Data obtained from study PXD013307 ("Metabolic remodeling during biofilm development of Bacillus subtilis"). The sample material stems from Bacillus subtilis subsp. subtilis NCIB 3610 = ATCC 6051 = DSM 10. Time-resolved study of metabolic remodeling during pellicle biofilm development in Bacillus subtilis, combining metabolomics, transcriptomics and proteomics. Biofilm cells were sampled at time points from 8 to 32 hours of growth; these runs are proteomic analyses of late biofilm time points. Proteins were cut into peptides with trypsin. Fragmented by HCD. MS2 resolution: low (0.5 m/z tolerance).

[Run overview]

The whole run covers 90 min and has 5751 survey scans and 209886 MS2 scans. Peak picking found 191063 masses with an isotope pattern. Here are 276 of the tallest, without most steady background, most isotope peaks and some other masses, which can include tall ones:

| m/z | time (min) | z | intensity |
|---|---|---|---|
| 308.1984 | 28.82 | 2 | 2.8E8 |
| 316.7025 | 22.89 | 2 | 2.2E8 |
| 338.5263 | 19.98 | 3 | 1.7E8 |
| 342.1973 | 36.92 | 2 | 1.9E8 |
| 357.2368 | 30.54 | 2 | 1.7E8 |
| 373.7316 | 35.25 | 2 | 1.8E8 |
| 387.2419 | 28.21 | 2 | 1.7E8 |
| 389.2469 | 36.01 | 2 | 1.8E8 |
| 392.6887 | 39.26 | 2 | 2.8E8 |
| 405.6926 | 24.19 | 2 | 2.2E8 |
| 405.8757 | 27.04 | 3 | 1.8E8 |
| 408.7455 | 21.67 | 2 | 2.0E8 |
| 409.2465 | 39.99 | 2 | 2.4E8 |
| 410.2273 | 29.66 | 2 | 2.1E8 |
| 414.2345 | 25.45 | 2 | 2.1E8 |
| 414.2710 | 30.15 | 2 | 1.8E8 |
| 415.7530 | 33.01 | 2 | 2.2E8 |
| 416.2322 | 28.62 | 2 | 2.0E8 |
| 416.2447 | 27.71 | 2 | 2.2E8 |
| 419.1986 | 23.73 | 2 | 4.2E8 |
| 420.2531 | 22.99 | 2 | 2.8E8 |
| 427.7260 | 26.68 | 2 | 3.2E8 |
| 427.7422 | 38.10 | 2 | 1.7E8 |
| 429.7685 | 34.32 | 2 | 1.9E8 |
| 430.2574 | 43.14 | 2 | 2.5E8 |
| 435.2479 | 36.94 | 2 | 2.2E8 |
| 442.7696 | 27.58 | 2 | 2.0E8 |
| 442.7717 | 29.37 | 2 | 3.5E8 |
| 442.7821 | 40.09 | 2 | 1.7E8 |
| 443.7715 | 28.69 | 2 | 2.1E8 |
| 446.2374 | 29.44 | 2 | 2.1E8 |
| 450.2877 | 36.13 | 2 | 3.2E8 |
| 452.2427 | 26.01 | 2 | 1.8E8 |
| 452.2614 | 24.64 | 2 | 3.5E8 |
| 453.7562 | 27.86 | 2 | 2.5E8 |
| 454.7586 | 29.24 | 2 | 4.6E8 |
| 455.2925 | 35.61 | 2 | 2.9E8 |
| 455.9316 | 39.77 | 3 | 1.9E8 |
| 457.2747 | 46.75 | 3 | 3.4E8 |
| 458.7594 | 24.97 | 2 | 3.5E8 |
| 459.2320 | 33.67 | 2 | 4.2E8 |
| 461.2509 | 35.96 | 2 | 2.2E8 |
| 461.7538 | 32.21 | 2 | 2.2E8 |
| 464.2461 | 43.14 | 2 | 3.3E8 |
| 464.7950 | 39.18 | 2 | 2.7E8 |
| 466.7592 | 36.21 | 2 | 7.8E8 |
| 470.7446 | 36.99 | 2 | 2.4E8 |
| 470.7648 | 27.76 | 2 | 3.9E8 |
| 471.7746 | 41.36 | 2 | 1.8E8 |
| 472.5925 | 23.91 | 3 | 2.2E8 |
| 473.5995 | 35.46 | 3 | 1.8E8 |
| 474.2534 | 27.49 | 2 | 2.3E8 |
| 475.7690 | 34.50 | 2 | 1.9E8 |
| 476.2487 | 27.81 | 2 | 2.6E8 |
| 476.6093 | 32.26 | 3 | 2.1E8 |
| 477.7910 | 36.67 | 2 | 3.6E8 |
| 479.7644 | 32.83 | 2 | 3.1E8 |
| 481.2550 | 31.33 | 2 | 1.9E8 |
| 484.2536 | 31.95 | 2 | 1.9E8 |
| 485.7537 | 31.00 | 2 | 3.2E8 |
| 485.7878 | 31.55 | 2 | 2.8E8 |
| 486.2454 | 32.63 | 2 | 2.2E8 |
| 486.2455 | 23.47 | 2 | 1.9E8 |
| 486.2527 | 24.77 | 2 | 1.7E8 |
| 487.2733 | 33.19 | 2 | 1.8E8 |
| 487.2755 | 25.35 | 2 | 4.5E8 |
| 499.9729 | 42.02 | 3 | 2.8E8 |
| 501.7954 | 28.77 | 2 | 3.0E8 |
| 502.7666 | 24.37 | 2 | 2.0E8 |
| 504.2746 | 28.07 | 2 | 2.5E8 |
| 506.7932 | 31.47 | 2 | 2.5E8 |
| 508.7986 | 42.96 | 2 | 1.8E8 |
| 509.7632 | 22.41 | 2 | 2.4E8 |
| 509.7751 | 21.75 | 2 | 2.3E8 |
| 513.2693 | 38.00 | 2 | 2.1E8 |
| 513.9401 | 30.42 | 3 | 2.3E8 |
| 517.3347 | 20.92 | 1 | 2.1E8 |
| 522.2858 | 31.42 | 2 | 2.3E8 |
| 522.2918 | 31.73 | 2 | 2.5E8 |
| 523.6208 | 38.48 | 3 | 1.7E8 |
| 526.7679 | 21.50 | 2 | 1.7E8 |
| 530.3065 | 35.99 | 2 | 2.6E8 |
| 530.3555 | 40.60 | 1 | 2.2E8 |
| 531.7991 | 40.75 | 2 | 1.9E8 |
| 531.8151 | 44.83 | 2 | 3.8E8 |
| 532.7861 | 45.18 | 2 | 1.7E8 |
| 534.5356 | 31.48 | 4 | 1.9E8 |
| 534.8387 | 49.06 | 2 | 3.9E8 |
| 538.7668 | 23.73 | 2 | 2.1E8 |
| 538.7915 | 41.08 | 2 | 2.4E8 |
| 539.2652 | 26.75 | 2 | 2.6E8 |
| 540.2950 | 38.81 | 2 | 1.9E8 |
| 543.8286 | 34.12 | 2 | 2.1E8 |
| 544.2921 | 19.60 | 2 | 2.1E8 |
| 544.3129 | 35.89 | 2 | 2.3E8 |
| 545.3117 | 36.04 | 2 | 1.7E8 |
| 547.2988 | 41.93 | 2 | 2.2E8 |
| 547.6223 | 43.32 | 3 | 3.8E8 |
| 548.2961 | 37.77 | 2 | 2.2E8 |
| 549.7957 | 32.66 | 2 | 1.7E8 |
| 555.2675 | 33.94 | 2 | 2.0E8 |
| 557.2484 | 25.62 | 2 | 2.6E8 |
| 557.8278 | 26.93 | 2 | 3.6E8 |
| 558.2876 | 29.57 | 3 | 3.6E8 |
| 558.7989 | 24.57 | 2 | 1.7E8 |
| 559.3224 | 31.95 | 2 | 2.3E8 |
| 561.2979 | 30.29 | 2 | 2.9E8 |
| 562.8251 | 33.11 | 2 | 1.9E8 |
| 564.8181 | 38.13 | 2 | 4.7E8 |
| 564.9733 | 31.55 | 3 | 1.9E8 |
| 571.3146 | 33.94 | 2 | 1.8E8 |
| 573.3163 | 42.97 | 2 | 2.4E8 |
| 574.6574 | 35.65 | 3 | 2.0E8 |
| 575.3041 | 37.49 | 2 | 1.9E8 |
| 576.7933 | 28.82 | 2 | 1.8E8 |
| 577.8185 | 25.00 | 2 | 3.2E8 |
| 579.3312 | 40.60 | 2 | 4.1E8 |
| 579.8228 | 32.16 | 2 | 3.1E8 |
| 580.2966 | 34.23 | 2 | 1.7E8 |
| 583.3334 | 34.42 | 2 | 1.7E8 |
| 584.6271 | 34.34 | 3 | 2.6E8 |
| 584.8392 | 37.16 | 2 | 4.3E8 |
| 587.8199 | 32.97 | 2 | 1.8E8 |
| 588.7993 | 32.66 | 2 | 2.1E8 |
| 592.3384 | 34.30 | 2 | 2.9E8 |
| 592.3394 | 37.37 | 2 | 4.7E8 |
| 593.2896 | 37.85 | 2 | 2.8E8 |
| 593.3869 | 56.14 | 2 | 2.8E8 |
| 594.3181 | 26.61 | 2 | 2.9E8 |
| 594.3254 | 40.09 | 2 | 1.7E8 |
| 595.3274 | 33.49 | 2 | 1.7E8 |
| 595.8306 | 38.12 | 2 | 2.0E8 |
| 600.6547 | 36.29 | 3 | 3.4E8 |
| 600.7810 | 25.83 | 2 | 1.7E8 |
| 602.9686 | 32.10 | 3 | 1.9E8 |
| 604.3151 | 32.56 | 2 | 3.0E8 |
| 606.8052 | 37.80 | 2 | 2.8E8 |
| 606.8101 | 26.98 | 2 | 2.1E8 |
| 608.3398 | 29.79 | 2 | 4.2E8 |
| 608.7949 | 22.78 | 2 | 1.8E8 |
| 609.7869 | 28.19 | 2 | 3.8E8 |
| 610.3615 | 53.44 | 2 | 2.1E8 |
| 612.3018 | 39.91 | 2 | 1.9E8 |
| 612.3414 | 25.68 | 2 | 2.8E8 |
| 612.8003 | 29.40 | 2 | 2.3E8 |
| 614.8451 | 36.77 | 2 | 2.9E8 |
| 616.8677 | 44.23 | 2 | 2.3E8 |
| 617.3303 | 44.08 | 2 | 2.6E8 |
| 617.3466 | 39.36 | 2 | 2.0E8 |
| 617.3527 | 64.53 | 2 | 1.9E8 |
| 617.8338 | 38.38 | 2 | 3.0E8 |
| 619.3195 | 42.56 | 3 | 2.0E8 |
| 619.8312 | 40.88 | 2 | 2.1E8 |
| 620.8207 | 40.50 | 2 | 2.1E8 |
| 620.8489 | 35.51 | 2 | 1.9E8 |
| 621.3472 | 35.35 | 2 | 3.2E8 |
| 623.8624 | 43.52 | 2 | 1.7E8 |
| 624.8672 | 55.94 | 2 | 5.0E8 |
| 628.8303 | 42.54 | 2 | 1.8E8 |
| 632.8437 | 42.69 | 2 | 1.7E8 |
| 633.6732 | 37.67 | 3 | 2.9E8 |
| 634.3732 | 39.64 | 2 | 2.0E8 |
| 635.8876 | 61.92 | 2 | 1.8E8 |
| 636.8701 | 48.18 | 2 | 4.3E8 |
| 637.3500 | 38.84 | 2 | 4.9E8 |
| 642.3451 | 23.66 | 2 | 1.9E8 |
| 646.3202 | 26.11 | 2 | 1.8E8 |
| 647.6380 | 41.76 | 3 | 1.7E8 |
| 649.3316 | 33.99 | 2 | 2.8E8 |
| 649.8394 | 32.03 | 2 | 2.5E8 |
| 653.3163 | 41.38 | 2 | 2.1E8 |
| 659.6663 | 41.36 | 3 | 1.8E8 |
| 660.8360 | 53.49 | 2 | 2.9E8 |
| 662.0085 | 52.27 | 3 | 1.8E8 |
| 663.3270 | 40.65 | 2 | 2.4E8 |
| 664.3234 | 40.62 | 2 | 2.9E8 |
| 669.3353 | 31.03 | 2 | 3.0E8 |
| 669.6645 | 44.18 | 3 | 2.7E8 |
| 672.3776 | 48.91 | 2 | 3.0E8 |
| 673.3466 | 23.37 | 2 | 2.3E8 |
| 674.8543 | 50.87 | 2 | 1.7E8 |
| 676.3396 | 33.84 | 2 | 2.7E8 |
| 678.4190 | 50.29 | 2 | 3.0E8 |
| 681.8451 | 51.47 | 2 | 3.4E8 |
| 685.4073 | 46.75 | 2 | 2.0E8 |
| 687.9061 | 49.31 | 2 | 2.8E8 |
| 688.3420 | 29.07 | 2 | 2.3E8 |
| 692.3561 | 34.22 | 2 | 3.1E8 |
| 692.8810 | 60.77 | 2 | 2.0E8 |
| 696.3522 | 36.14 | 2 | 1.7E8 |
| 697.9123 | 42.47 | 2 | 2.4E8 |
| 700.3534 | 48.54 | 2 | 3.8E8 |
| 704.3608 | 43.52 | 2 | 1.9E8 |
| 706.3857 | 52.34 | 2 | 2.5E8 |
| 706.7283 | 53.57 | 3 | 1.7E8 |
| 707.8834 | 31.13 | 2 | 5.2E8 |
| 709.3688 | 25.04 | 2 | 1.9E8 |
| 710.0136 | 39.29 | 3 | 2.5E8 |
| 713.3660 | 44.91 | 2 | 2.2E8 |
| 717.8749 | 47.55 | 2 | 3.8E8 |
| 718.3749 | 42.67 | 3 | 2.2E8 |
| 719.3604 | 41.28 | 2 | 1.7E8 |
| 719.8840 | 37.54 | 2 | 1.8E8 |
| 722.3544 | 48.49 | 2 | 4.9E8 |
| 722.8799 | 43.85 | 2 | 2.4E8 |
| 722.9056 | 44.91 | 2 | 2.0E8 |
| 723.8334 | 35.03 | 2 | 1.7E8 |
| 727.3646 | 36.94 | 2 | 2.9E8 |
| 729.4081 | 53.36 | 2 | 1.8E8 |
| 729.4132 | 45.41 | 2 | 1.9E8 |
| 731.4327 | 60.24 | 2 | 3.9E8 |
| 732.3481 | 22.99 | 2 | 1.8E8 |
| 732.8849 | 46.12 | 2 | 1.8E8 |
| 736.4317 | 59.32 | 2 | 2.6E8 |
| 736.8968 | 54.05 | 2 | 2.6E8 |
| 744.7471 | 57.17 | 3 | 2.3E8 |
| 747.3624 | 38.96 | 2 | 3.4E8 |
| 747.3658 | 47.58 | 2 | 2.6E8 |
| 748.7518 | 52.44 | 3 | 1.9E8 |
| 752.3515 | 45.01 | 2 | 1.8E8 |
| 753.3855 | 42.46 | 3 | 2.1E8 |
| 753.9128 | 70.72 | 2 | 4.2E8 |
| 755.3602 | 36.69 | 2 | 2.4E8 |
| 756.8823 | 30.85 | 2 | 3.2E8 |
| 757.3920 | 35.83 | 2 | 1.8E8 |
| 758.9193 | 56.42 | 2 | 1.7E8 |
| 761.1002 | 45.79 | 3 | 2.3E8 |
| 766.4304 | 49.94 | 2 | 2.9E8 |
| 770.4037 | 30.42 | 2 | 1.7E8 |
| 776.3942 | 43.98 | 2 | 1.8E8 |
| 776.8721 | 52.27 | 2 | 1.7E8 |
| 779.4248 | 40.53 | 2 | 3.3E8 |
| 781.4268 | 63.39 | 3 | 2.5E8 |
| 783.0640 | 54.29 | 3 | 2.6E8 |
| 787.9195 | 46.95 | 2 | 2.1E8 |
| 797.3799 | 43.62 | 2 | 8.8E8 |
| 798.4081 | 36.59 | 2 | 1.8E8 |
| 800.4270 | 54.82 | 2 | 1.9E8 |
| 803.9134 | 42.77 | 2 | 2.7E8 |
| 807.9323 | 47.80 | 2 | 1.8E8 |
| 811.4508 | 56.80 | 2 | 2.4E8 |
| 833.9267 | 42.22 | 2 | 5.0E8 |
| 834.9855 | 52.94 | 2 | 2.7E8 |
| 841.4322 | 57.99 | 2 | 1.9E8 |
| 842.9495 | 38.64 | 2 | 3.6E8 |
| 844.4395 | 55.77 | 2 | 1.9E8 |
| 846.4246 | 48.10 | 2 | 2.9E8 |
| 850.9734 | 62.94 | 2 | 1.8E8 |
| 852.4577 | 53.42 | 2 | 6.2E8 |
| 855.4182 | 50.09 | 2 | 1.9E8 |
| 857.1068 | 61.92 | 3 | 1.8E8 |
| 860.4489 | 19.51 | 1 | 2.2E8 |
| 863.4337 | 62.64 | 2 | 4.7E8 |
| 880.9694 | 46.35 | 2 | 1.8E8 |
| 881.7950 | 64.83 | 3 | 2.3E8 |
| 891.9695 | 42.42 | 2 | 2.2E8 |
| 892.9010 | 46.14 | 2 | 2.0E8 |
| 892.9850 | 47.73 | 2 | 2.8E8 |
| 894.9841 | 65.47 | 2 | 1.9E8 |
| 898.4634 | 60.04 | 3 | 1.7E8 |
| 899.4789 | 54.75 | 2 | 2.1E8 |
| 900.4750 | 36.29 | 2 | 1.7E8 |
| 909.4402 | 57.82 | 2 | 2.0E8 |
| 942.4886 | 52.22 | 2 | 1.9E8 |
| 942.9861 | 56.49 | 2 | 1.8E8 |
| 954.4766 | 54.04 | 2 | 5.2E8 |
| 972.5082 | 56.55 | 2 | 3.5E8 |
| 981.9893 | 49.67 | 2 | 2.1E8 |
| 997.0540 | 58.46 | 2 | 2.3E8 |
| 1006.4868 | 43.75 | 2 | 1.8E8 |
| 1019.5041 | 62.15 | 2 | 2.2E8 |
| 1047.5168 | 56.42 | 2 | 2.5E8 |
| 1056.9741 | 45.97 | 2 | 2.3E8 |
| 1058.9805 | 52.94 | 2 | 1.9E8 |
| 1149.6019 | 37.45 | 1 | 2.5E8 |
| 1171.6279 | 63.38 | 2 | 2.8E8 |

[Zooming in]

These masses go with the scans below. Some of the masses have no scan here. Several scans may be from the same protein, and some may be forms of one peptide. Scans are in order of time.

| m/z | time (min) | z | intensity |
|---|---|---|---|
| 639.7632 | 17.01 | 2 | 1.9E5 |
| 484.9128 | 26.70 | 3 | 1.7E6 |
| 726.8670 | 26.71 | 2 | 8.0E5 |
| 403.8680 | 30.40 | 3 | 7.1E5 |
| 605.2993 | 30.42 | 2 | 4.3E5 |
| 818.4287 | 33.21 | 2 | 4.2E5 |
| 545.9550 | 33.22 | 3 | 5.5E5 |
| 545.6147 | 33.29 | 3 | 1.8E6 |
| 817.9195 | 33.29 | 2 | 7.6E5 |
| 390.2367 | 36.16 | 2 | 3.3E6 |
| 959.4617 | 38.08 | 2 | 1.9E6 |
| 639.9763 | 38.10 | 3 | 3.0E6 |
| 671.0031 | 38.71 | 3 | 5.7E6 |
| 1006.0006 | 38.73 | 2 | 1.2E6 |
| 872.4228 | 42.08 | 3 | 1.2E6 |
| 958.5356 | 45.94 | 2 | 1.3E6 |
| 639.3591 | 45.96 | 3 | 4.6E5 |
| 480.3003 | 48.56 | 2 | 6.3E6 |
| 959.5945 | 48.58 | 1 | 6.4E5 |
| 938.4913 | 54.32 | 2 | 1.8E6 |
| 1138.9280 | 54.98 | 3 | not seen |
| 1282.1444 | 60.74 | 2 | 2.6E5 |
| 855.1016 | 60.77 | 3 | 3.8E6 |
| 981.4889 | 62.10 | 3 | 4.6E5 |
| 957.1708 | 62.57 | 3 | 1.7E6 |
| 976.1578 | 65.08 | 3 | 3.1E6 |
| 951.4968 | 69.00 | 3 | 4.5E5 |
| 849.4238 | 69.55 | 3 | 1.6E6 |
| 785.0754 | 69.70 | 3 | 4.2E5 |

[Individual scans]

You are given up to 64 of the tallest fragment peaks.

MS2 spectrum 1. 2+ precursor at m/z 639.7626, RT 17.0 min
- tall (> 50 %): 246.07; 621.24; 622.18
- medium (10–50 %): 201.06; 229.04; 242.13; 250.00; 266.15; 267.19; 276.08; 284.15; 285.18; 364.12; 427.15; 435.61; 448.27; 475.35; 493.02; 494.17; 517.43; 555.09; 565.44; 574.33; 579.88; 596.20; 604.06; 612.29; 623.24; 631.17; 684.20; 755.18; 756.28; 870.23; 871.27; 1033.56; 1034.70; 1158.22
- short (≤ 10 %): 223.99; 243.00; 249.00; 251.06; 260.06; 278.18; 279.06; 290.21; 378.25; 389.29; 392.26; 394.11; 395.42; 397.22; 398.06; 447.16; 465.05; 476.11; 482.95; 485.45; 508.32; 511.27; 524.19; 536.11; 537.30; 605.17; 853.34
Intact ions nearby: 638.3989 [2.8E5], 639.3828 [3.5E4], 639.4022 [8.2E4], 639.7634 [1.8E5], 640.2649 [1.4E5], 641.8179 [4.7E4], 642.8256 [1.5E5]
Sequence: MNYDAEQHDR
Posterior probability: 99%
Peaks accounted for:
290.21: y2
427.15: y3
555.09: y4
684.20: y5
755.18: y6
378.25: y6(2+)
870.23: y7
435.61: y7(2+)
1033.56: y8
517.43: y8(2+)
574.33: y9(2+)
246.07: b2
524.19: b4
853.34: y7-NH3
508.32: y8-H2O(2+)
229.04: b2-NH3
392.26: b3-NH3
756.28: y6 M+1
871.27: y7 M+1
1034.70: y8 M+1

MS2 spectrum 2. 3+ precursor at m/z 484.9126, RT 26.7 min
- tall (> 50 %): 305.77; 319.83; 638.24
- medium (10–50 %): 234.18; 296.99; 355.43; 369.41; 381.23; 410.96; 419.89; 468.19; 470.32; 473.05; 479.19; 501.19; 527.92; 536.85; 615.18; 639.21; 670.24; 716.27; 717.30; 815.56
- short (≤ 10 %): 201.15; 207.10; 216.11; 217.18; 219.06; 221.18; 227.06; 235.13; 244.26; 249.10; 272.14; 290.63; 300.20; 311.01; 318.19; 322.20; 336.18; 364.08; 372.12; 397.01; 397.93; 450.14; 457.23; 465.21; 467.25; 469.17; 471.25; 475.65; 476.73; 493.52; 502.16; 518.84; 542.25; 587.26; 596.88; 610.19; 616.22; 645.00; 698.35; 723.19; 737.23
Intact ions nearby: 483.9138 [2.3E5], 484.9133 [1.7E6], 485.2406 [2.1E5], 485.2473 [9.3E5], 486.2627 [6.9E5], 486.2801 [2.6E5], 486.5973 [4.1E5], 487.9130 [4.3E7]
Sequence: SRQEHVTFSFSK
Posterior probability: 99%
Peaks accounted for:
234.18: y2
381.23: y3
468.19: y4
615.18: y5
716.27: y6
815.56: y7
476.73: y8(2+)
244.26: b2
372.12: b3
501.19: b4
638.24: b5
319.83: b5(2+)
737.23: b6
369.41: b6(2+)
419.89: b7(2+)
493.52: b8(2+)
536.85: b9(2+)
227.06: b2-NH3
527.92: b9-H2O(2+)
610.19: b10(2+) or a5
479.19: precursor-H2O(3+)
502.16: b4 M+1
616.22: y5 M+1
639.21: b5 M+1
717.30: y6 M+1

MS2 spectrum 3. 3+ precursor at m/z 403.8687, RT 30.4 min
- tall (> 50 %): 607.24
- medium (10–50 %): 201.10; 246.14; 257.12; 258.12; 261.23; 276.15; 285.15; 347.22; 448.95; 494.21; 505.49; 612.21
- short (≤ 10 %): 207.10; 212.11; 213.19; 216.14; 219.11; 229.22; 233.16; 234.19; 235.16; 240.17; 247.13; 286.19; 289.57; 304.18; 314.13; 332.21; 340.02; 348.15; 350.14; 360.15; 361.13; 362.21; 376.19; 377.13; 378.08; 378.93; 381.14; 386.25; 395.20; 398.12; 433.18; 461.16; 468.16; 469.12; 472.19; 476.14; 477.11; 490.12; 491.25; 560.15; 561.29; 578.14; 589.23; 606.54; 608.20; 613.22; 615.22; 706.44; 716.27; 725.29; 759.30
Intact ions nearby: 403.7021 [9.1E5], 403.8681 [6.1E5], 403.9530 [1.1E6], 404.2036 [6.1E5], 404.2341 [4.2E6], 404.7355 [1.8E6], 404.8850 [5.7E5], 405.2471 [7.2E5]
Relative to scan 2, the neutral mass is about 243.13 Da lighter. The peaks in common include scan 2's y3 and y6. Shifted by that mass: that scan's b4 to 258.12 (b2 here), b5 to 395.20 (b3 here), b6 to 494.21 (b4 here).
Sequence: QEHVTFSFSK
Posterior probability: 99%
Peaks accounted for:
381.14: y3
716.27: y6
258.12: b2
395.20: b3
494.21: b4
240.17: b2-H2O
377.13: b3-H2O

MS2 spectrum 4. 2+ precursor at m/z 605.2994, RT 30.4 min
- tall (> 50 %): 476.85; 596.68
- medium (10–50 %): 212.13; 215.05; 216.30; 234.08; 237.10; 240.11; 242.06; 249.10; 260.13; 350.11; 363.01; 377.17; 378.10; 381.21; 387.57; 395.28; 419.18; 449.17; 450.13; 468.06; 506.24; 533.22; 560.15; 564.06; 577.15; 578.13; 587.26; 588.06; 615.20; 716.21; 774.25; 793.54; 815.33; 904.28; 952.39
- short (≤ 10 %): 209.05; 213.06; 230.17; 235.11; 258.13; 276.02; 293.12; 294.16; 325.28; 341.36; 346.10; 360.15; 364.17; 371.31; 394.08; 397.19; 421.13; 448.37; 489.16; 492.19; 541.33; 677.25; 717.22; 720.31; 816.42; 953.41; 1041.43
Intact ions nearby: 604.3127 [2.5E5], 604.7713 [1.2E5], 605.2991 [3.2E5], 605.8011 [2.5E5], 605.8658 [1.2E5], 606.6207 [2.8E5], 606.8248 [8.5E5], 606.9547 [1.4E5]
Same neutral mass as scan 3, in a different charge state and at about the same time. The peaks in common include scan 3's b2, y3 and y6.
Sequence: QEHVTFSFSK
Posterior probability: 99%
Peaks accounted for:
234.08: y2
381.21: y3
468.06: y4
615.20: y5
716.21: y6
815.33: y7
952.39: y8
476.85: y8(2+)
541.33: y9(2+)
258.13: b2
240.11: b2-H2O
377.17: b3-H2O
378.10: b3-NH3
577.15: b5-H2O
596.68: precursor-H2O(2+)
717.22: y6 M+1
816.42: y7 M+1
953.41: y8 M+1

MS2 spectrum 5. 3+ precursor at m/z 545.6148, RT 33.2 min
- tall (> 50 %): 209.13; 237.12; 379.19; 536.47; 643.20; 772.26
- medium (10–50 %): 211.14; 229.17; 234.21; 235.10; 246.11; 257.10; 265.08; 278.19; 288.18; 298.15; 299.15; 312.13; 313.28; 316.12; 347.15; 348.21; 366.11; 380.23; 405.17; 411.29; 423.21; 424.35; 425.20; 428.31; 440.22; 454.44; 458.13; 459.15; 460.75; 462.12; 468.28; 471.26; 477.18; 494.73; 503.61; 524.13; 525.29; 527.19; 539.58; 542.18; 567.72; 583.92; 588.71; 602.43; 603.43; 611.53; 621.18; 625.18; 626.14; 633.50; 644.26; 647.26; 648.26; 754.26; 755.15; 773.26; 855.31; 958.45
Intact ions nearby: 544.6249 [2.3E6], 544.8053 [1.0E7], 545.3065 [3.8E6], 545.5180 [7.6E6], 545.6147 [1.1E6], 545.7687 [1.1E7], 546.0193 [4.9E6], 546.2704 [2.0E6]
Sequence: AGGAIVPVDPHYPADR
Posterior probability: 99%
Peaks accounted for:
458.13: y4
621.18: y5
855.31: y7
428.31: y7(2+)
583.92: y10(2+)
633.50: y11(2+)
754.26: y14(2+)
257.10: b4
440.22: y4-H2O

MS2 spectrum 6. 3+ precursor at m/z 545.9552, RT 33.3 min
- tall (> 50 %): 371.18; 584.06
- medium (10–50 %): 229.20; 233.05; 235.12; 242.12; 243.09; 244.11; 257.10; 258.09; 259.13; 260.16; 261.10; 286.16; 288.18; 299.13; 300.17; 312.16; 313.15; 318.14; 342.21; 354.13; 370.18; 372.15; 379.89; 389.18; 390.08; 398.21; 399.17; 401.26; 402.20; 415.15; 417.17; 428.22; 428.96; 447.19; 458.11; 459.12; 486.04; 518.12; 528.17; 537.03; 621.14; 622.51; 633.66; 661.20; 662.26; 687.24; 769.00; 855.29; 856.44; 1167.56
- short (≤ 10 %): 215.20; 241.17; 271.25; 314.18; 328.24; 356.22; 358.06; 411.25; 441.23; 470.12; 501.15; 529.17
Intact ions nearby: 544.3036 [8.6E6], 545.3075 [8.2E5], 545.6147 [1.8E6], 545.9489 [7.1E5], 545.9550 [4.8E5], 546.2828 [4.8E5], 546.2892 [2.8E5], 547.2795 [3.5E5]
Sequence: AGGAIVPVDPHYPADR with an M+1 precursor
Posterior probability: 90%
Peaks accounted for:
458.11: y4
621.14: y5
855.29: y7
428.22: y7(2+)
486.04: y8(2+)
584.06: y10(2+)
633.66: y11(2+)
257.10: b4
370.18: b5
235.12: b6(2+)
441.23: a6 or y4-NH3
459.12: y4 M+1
856.44: y7 M+1

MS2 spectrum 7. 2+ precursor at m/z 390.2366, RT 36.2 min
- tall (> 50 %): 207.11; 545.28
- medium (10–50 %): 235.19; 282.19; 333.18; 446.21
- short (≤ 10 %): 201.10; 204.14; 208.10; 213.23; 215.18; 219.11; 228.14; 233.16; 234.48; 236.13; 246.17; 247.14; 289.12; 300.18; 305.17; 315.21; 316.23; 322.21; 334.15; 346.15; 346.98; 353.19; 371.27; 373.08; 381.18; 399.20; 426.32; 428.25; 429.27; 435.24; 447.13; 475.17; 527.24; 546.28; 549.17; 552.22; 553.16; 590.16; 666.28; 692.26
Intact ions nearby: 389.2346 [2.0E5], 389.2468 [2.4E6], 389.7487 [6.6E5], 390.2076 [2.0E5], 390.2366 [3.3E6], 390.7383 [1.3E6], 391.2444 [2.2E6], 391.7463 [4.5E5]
Sequence: SFVLSVK
Posterior probability: 99%
Peaks accounted for:
246.17: y2
333.18: y3
446.21: y4
545.28: y5
692.26: y6
235.19: b2
334.15: b3
228.14: y2-H2O
428.25: y4-H2O
207.11: a2
381.18: precursor-H2O(2+)
546.28: y5 M+1

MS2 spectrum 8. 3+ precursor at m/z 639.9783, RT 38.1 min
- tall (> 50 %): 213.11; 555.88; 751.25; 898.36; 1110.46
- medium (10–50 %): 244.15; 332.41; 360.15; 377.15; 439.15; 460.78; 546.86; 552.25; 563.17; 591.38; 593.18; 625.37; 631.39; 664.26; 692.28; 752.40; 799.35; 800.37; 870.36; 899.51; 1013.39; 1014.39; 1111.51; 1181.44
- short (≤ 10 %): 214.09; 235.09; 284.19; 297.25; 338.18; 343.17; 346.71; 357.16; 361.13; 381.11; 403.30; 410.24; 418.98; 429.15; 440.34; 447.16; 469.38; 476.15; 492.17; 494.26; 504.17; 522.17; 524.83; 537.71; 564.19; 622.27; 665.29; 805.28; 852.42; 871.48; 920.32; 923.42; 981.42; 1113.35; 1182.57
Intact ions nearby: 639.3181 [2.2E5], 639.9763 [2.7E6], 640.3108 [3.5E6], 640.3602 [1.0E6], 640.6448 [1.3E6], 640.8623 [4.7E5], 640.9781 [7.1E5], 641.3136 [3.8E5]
Sequence: TPDAHAVIDQAC(+57.02)SLTYR
Posterior probability: 99%
Peaks accounted for:
338.18: y2
439.15: y3
552.25: y4
799.35: y6
870.36: y7
1113.35: y9
522.17: b5
593.18: b6
297.25: b6(2+)
692.28: b7
346.71: b7(2+)
805.28: b8
403.30: b8(2+)
920.32: b9
460.78: b9(2+)
524.83: b10(2+)
622.27: y5-NH3
981.42: y8-NH3
504.17: b5-H2O
631.39: b12-H2O(2+)
357.16: a4
494.26: a5
664.26: a7
440.34: y3 M+1
800.37: y6 M+1
871.48: y7 M+1

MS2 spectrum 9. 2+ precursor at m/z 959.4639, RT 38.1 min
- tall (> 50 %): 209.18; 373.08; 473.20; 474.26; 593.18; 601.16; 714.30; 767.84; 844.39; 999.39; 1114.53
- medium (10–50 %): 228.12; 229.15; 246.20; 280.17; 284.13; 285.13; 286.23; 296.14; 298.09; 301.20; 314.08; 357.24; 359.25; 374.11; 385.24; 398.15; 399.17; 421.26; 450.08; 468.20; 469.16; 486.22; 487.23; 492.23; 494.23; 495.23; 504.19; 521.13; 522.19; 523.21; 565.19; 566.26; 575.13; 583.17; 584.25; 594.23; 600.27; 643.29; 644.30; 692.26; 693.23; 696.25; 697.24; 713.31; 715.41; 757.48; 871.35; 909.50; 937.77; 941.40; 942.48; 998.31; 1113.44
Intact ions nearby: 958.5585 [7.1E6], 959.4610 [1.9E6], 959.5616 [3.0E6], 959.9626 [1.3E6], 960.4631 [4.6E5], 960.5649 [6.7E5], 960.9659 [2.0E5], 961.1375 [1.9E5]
The same neutral mass as scan 8, in a different charge state and at about the same time. Shared peaks include scan 8's b5, b6, b7 and y9.
Sequence: TPDAHAVIDQAC(+57.02)SLTYR
Posterior probability: 90%
Peaks accounted for:
998.31: y8
1113.44: y9
314.08: b3
385.24: b4
522.19: b5
593.18: b6
692.26: b7
421.26: y3-H2O
296.14: b3-H2O
504.19: b5-H2O
575.13: b6-H2O
357.24: a4
565.19: a6
523.21: b5 M+1
594.23: b6 M+1

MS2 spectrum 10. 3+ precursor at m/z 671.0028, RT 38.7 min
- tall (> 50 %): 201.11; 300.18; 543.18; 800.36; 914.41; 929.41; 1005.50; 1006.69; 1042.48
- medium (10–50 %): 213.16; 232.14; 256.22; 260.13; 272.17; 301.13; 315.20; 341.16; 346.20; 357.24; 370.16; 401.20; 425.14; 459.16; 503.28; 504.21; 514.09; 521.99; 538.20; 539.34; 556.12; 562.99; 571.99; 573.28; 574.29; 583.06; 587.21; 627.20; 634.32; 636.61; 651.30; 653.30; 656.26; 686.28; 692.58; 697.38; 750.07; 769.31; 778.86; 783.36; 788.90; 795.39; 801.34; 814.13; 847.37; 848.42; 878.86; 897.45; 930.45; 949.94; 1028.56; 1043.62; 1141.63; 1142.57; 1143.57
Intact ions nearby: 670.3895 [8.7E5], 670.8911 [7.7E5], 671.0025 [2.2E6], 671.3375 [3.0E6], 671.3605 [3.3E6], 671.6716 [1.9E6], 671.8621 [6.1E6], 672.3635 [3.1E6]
Sequence: LAAEAYSYHPLYEIQSR
Posterior probability: 99%
Peaks accounted for:
795.39: y6
1005.50: y8
1142.57: y9
571.99: y9(2+)
653.30: y10(2+)
778.86: y12(2+)
814.13: y13(2+)
878.86: y14(2+)
914.41: y15(2+)
949.94: y16(2+)
256.22: b3
1006.69: b9
357.24: a4
503.28: y4 or y8(2+)
543.18: y13(3+) or b10-H2O(2+)
1143.57: y9 M+1

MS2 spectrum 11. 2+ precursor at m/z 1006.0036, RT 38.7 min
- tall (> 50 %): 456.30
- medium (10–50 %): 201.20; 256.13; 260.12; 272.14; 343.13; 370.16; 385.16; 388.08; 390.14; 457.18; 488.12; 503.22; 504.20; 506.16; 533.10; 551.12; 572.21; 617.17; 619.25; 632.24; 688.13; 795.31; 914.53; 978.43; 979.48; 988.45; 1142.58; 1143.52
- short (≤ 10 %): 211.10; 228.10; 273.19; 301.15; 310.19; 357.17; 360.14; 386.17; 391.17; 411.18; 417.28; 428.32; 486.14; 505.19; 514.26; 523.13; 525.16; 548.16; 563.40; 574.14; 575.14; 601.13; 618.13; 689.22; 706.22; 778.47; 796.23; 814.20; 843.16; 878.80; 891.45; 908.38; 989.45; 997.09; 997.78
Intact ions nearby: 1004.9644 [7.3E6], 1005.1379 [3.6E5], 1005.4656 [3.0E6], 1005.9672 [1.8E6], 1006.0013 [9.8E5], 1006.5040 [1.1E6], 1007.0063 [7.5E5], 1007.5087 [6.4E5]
Same neutral mass as scan 10, in a different charge state and at about the same time. Shared peaks include that scan's b3, y6, y9, y9(2+) and y12(2+).
Sequence: LAAEAYSYHPLYEIQSR
Posterior probability: 99%
Peaks accounted for:
390.14: y3
503.22: y4
632.24: y5
795.31: y6
908.38: y7
1142.58: y9
572.21: y9(2+)
778.47: y12(2+)
256.13: b3
385.16: b4
456.30: b5
619.25: b6
706.22: b7
486.14: y4-NH3
891.45: y7-NH3
601.13: b6-H2O
228.10: a3
357.17: a4
978.43: a9
988.45: b9-H2O or y8-NH3
997.09: precursor-H2O(2+)
457.18: b5 M+1
796.23: y6 M+1

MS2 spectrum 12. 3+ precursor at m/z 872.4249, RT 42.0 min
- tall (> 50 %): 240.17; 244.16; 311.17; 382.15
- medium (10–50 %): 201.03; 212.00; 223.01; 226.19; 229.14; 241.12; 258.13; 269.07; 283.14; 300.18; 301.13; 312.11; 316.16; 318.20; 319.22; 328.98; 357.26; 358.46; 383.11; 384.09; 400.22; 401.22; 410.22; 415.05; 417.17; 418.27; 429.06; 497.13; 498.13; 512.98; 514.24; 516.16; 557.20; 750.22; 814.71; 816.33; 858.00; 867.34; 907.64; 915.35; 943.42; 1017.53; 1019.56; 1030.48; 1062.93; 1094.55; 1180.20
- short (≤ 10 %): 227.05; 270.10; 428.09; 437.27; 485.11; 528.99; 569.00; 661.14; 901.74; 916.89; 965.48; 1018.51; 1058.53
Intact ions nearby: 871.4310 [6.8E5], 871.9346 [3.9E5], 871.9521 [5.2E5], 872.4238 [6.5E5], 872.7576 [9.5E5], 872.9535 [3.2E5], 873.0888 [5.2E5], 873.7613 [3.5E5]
Sequence: EQAVSYWDHYLSGHEQQTVLPK
Posterior probability: 99%
Peaks accounted for:
244.16: y2
357.26: y3
557.20: y5
569.00: y10(2+)
1094.55: y18(2+)
258.13: b2
328.98: b3
428.09: b4
901.74: b15(2+)
226.19: y2-H2O
240.17: b2-H2O
311.17: b3-H2O
410.22: b4-H2O
498.13: b5-NH3

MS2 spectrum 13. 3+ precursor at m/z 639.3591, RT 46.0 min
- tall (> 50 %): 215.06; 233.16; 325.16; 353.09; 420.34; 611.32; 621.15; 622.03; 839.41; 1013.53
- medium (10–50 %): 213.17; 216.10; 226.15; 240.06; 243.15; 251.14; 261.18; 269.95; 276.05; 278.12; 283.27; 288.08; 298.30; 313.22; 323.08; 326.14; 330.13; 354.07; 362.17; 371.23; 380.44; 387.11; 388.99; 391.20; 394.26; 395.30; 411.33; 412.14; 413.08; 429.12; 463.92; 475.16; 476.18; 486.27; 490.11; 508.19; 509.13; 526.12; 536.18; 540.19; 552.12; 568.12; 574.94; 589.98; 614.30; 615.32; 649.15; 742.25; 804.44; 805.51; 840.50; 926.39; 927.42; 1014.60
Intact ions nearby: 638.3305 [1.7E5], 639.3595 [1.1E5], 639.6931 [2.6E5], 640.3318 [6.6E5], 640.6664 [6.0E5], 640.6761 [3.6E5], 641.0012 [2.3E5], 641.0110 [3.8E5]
Sequence: TIFISQNVSSPQQVVLR
Posterior probability: 99%
Peaks accounted for:
288.08: y2
387.11: y3
486.27: y4
614.30: y5
742.25: y6
839.41: y7
420.34: y7(2+)
926.39: y8
463.92: y8(2+)
1013.53: y9
215.06: b2
362.17: b3
475.16: b4
804.44: b7
615.32: y5 M+1
840.50: y7 M+1
927.42: y8 M+1
1014.60: y9 M+1

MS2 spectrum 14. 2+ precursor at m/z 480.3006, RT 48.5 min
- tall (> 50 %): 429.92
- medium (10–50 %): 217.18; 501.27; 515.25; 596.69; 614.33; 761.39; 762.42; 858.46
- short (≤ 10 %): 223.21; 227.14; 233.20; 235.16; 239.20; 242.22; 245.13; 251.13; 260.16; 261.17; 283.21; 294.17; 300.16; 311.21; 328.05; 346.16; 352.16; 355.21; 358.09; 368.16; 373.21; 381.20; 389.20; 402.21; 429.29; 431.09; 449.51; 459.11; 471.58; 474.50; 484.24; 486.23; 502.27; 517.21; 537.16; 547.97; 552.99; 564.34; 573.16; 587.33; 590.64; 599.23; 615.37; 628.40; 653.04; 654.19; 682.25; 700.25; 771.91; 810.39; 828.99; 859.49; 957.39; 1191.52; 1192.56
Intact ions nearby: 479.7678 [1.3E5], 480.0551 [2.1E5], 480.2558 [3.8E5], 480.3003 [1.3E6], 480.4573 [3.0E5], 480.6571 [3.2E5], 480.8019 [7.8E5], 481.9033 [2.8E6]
Sequence: TPFLQLIK
Posterior probability: 99%
Peaks accounted for:
260.16: y2
373.21: y3
501.27: y4
251.13: y4(2+)
614.33: y5
761.39: y6
381.20: y6(2+)
858.46: y7
429.92: y7(2+)
346.16: b3
459.11: b4
587.33: b5
700.25: b6
355.21: y3-H2O
484.24: y4-NH3
328.05: b3-H2O
682.25: b6-H2O
615.37: y5 M+1
762.42: y6 M+1
859.49: y7 M+1

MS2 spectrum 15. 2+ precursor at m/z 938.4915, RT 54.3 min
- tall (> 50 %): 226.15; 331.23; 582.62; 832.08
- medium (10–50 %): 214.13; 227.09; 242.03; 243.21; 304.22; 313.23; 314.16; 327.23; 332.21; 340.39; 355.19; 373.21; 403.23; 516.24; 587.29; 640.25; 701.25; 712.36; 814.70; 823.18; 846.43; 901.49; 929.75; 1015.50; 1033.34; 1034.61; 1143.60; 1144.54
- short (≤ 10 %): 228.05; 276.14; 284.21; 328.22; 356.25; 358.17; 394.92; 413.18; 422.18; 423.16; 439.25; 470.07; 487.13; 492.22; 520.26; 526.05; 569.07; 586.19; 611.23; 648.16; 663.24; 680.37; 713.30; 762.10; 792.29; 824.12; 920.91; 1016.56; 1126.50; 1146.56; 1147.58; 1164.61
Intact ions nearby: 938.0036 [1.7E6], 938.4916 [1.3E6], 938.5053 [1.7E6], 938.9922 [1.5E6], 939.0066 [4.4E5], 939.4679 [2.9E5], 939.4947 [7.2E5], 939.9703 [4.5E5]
Sequence: VNPQFFQNSINALVER
Posterior probability: 99%
Peaks accounted for:
304.22: y2
403.23: y3
516.24: y4
587.29: y5
701.25: y6
901.49: y8
1015.50: y9
1143.60: y10
832.08: y14(2+)
214.13: b2
439.25: b4
586.19: b5
422.18: b4-NH3
929.75: precursor-H2O(2+)
1016.56: y9 M+1
1144.54: y10 M+1

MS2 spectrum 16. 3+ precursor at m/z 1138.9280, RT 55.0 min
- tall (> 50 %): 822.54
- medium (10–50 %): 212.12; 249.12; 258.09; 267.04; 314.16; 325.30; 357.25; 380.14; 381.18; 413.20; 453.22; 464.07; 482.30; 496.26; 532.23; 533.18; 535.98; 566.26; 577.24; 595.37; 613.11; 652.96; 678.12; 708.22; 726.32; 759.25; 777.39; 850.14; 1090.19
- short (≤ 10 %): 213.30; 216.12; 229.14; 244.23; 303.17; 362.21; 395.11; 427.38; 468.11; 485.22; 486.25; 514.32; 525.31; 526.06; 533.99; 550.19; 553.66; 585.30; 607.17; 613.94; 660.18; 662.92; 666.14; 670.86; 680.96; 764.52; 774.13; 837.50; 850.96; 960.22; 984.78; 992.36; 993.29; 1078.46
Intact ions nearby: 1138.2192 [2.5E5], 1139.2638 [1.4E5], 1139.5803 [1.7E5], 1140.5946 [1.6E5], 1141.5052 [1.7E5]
Sequence: EHLLNAVSQILNNPNLPPEEIDITTDTEKR with an M+1 precursor
Posterior probability: 95%
Peaks accounted for:
303.17: y2
533.18: y4
482.30: y8(2+)
1078.46: y9
822.54: y14(2+)
267.04: b2
380.14: b3
607.17: b5
777.39: b7
992.36: b9
362.21: b3-H2O
533.99: y4 M+1

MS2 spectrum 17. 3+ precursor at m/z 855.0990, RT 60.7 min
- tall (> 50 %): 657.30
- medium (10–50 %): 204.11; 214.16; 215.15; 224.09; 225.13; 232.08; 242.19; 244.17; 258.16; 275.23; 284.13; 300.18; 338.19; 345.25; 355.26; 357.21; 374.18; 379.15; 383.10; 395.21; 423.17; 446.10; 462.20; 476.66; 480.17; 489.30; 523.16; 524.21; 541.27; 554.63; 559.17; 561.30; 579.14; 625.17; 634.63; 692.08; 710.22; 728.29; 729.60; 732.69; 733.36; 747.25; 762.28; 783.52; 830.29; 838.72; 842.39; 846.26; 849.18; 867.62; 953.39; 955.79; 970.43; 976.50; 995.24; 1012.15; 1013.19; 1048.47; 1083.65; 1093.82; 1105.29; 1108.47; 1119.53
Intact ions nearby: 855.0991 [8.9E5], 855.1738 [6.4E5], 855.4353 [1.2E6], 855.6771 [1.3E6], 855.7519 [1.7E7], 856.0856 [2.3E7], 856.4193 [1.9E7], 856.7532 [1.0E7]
Sequence: QLIGEITDQTPVYETIHAMFEK
Posterior probability: 99%
Peaks accounted for:
423.17: y3
554.63: y4
625.17: y5
762.28: y6
976.50: y8
783.52: y13(2+)
955.79: y16(2+)
1012.15: y17(2+)
1105.29: y19(2+)
242.19: b2
355.26: b3
541.27: b5
258.16: y2-H2O
224.09: b2-H2O
338.19: b3-NH3
395.21: b4-NH3
214.16: a2
842.39: a8
849.18: precursor-H2O(3+)

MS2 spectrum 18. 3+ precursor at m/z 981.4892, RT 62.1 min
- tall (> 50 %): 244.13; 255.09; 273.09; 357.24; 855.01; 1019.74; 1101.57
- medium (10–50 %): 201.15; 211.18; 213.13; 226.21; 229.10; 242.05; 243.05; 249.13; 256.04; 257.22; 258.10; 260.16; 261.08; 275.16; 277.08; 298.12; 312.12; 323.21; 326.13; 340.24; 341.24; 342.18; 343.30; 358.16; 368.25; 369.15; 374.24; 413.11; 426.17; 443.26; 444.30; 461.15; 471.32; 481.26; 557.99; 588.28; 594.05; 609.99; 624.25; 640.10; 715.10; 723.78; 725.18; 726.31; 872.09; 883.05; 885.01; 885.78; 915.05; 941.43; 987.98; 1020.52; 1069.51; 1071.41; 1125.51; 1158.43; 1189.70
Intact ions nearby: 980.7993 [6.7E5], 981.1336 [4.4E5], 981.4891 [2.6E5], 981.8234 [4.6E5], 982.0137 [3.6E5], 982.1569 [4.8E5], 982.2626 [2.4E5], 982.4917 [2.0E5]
Sequence: ANSIQDIYPLSYMQEGM(+15.99)LFHSLLQK
Posterior probability: 85%
Alternatives: ANSIQDIYPLSYM(+15.99)QEGMLFHSLLQK, 5%
The peaks do not settle the modification site.
Fragments explained for the first candidate:
275.16: y2
588.28: y5
1189.70: y10
723.78: y12(2+)
1019.74: y17(2+)
273.09: b3
257.22: y2-H2O
255.09: b3-H2O
368.25: b4-H2O

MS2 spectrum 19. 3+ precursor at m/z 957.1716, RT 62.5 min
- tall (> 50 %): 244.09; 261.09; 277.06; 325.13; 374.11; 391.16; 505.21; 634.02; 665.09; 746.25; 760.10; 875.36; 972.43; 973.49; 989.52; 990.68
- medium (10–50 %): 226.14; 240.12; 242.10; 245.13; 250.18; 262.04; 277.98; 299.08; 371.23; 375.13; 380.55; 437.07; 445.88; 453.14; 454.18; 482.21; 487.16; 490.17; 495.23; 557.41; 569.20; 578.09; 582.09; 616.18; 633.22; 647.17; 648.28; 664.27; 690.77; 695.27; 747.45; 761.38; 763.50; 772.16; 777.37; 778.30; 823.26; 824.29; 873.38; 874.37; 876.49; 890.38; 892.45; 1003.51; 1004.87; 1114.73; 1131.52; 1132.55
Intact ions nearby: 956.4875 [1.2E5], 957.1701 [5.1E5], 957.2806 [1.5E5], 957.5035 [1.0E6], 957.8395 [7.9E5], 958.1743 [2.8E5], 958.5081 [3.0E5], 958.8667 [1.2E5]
Sequence: QGLIDHILVFENYPVQQEIQMLNK
Posterior probability: 99%
Peaks accounted for:
261.09: y2
374.11: y3
505.21: y4
633.22: y5
746.25: y6
875.36: y7
1003.51: y8
1131.52: y9
299.08: b3
664.27: b6
777.37: b7
890.38: b8
445.88: b8(2+)
989.52: b9
495.23: b9(2+)
569.20: b10(2+)
690.77: b12(2+)
772.16: b13(2+)
487.16: y4-H2O
778.30: b7 M+1
876.49: y7 M+1

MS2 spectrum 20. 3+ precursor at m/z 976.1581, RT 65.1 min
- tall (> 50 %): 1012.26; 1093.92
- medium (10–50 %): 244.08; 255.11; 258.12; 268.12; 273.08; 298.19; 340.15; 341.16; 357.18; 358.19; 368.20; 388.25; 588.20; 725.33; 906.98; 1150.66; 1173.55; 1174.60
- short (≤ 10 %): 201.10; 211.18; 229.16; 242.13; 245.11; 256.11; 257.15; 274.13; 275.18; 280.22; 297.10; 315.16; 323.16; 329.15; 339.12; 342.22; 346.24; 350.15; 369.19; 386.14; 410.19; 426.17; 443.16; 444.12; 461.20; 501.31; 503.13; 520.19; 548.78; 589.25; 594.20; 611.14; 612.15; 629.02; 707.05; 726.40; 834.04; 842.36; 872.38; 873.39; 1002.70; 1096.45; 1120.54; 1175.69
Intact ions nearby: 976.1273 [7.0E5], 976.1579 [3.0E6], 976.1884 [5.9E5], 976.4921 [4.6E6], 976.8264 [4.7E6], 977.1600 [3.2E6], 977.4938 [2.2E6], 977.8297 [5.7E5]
Compared with scan 18, this peptide measures about 15.99 Da lighter. Recurring here: that scan's b3, y2 and y5. Shifted by that mass: that scan's y10 to 1173.55.
Sequence: ANSIQDIYPLSYMQEGMLFHSLLQK
Posterior probability: 90%
Peaks accounted for:
275.18: y2
388.25: y3
501.31: y4
588.20: y5
725.33: y6
872.38: y7
1173.55: y10
273.08: b3
386.14: b4
255.11: b3-H2O
368.20: b4-H2O
611.14: b6-H2O
612.15: b6-NH3
258.12: y2-NH3 or b5(2+)
726.40: y6 M+1

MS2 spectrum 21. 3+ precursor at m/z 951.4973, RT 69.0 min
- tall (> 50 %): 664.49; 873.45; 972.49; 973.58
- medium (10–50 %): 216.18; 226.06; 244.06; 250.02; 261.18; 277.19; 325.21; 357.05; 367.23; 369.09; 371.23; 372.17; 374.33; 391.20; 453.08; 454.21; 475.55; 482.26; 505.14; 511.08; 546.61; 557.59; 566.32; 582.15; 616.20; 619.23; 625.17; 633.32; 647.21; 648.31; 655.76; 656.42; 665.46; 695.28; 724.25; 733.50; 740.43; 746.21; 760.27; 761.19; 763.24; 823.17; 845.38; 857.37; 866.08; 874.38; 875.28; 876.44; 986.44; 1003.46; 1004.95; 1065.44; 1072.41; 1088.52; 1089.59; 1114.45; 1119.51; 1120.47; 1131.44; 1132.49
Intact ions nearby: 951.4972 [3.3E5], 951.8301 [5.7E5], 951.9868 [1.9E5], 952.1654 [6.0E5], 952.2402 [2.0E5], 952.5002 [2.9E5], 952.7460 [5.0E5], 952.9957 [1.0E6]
Compared with scan 19, this peptide measures about 17.02 Da lighter. The peaks in common include that scan's y2, y3, y4, y5, y7, y8 and y9. Shifted by that mass, divided by the ion's charge: scan 19's b6 to 647.21, b7 to 760.27, b8 to 873.45, b9 to 972.49, b13(2+) to 763.24.
Sequence: (-17.03)-QGLIDHILVFENYPVQQEIQMLNK
Posterior probability: 99%
Peaks accounted for:
261.18: y2
374.33: y3
505.14: y4
633.32: y5
875.28: y7
1003.46: y8
1131.44: y9
566.32: y9(2+)
664.49: y11(2+)
647.21: b6
760.27: b7
873.45: b8
972.49: b9
1119.51: b10
763.24: b13(2+)
857.37: y7-H2O
986.44: y8-NH3
1114.45: y9-NH3
746.21: y6 or y12(2+)
648.31: b6 M+1
761.19: b7 M+1
874.38: b8 M+1
876.44: y7 M+1
973.58: b9 M+1
1120.47: b10 M+1

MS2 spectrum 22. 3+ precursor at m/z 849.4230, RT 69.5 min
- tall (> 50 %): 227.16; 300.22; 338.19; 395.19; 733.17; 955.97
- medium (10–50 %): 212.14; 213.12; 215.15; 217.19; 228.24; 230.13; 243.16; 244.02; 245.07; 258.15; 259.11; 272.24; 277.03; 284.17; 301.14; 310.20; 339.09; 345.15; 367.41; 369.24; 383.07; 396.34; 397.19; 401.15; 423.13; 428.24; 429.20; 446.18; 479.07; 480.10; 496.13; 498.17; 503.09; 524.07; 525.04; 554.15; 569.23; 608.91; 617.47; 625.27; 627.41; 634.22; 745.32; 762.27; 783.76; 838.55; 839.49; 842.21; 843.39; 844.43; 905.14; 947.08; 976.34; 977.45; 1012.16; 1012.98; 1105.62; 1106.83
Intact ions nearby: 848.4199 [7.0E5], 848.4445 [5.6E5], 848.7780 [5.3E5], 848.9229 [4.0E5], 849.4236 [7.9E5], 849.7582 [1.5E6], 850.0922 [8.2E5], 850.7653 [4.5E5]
Compared with scan 17, this peptide measures about 17.03 Da lighter. Shared peaks include scan 17's y3, y4, y5, y6, y8, y13(2+) and y17(2+). Moved by the same mass: scan 17's b3 to 338.19, b5 to 524.07.
Sequence: (-17.03)-QLIGEITDQTPVYETIHAMFEK
Posterior probability: 99%
Peaks accounted for:
423.13: y3
212.14: y3(2+)
554.15: y4
625.27: y5
762.27: y6
976.34: y8
733.17: y12(2+)
783.76: y13(2+)
905.14: y15(2+)
1012.16: y17(2+)
338.19: b3
395.19: b4
524.07: b5
259.11: y2-NH3
745.32: y6-NH3
310.20: a3
843.39: precursor-H2O(3+)
396.34: b4 M+1
525.04: b5 M+1
977.45: y8 M+1

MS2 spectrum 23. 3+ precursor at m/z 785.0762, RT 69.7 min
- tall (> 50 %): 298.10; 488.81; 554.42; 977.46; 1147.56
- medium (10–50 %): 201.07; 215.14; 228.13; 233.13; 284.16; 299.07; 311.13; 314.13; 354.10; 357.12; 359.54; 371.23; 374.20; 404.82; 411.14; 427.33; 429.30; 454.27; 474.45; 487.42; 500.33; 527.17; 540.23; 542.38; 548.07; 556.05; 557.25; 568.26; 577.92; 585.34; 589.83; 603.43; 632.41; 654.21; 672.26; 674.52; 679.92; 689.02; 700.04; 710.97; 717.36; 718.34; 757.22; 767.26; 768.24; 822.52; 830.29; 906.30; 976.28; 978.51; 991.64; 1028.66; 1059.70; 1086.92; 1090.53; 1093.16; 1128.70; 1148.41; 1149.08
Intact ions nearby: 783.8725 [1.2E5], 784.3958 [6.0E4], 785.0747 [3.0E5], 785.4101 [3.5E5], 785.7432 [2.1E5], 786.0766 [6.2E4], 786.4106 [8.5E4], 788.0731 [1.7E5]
Sequence: PAEIEGIEHMVGLFINTMPVR
Posterior probability: 99%
Peaks accounted for:
371.23: y3
603.43: y5
717.36: y6
830.29: y7
977.46: y8
1090.53: y9
1147.56: y10
822.52: y14(2+)
1028.66: y18(2+)
1093.16: y19(2+)
1128.70: y20(2+)
298.10: b3
411.14: b4
540.23: b5
488.81: b9(2+)
554.42: b10(2+)
632.41: b12(2+)
689.02: b13(2+)
718.34: y6 M+1
978.51: y8 M+1
1148.41: y10 M+1

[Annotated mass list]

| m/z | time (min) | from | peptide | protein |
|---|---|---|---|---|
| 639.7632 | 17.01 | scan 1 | MNYDAEQHDR | ppsD |
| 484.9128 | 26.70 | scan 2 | SRQEHVTFSFSK | ppsD |
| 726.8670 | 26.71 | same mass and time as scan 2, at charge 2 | SRQEHVTFSFSK | ppsD |
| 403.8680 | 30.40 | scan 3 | QEHVTFSFSK | ppsD |
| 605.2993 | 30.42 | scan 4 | QEHVTFSFSK | ppsD |
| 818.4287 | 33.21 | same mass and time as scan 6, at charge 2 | AGGAIVPVDPHYPADR with an M+1 precursor | ppsD |
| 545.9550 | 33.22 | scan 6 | AGGAIVPVDPHYPADR with an M+1 precursor | ppsD |
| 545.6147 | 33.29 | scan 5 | AGGAIVPVDPHYPADR | ppsD |
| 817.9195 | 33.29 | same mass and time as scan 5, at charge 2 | AGGAIVPVDPHYPADR | ppsD |
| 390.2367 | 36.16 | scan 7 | SFVLSVK | ppsD |
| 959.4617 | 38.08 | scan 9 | TPDAHAVIDQAC(+57.02)SLTYR | ppsD |
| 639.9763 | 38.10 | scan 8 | TPDAHAVIDQAC(+57.02)SLTYR | ppsD |
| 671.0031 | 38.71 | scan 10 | LAAEAYSYHPLYEIQSR | ppsD |
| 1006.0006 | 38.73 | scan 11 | LAAEAYSYHPLYEIQSR | ppsD |
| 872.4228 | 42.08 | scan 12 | EQAVSYWDHYLSGHEQQTVLPK | ppsD |
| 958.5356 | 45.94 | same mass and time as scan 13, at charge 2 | TIFISQNVSSPQQVVLR | ppsD |
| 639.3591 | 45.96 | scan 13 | TIFISQNVSSPQQVVLR | ppsD |
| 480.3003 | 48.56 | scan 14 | TPFLQLIK | ppsD |
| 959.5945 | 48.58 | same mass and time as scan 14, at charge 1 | TPFLQLIK | ppsD |
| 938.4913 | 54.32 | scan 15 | VNPQFFQNSINALVER | ppsD |
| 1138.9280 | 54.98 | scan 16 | EHLLNAVSQILNNPNLPPEEIDITTDTEKR with an M+1 precursor | ppsD |
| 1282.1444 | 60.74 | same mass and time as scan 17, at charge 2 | QLIGEITDQTPVYETIHAMFEK | ppsD |
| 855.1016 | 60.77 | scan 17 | QLIGEITDQTPVYETIHAMFEK | ppsD |
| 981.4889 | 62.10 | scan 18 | ANSIQDIYPLSYMQEGM(+15.99)LFHSLLQK (site uncertain) | ppsD |
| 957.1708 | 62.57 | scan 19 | QGLIDHILVFENYPVQQEIQMLNK | ppsD |
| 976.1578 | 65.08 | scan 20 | ANSIQDIYPLSYMQEGMLFHSLLQK | ppsD |
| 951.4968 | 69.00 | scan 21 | (-17.03)-QGLIDHILVFENYPVQQEIQMLNK | ppsD |
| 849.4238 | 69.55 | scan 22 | (-17.03)-QLIGEITDQTPVYETIHAMFEK | ppsD |
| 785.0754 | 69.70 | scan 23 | PAEIEGIEHMVGLFINTMPVR | ppsD |

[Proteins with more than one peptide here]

- Scans 1, 2, 3, 4, 5, 6, 7, 8, 9, 10, 11, 12, 13, 14, 15, 16, 17, 18, 19, 20, 21, 22 and 23: 16 peptides of Plipastatin synthase subunit D (ppsD, P94459). These scans cover residues 4-28, 45-60, 66-82, 194-215, 223-234, 282-302, 308-315, 322-338, 343-366, 403-471, 476-492 and 536-551 of its 3603 residues.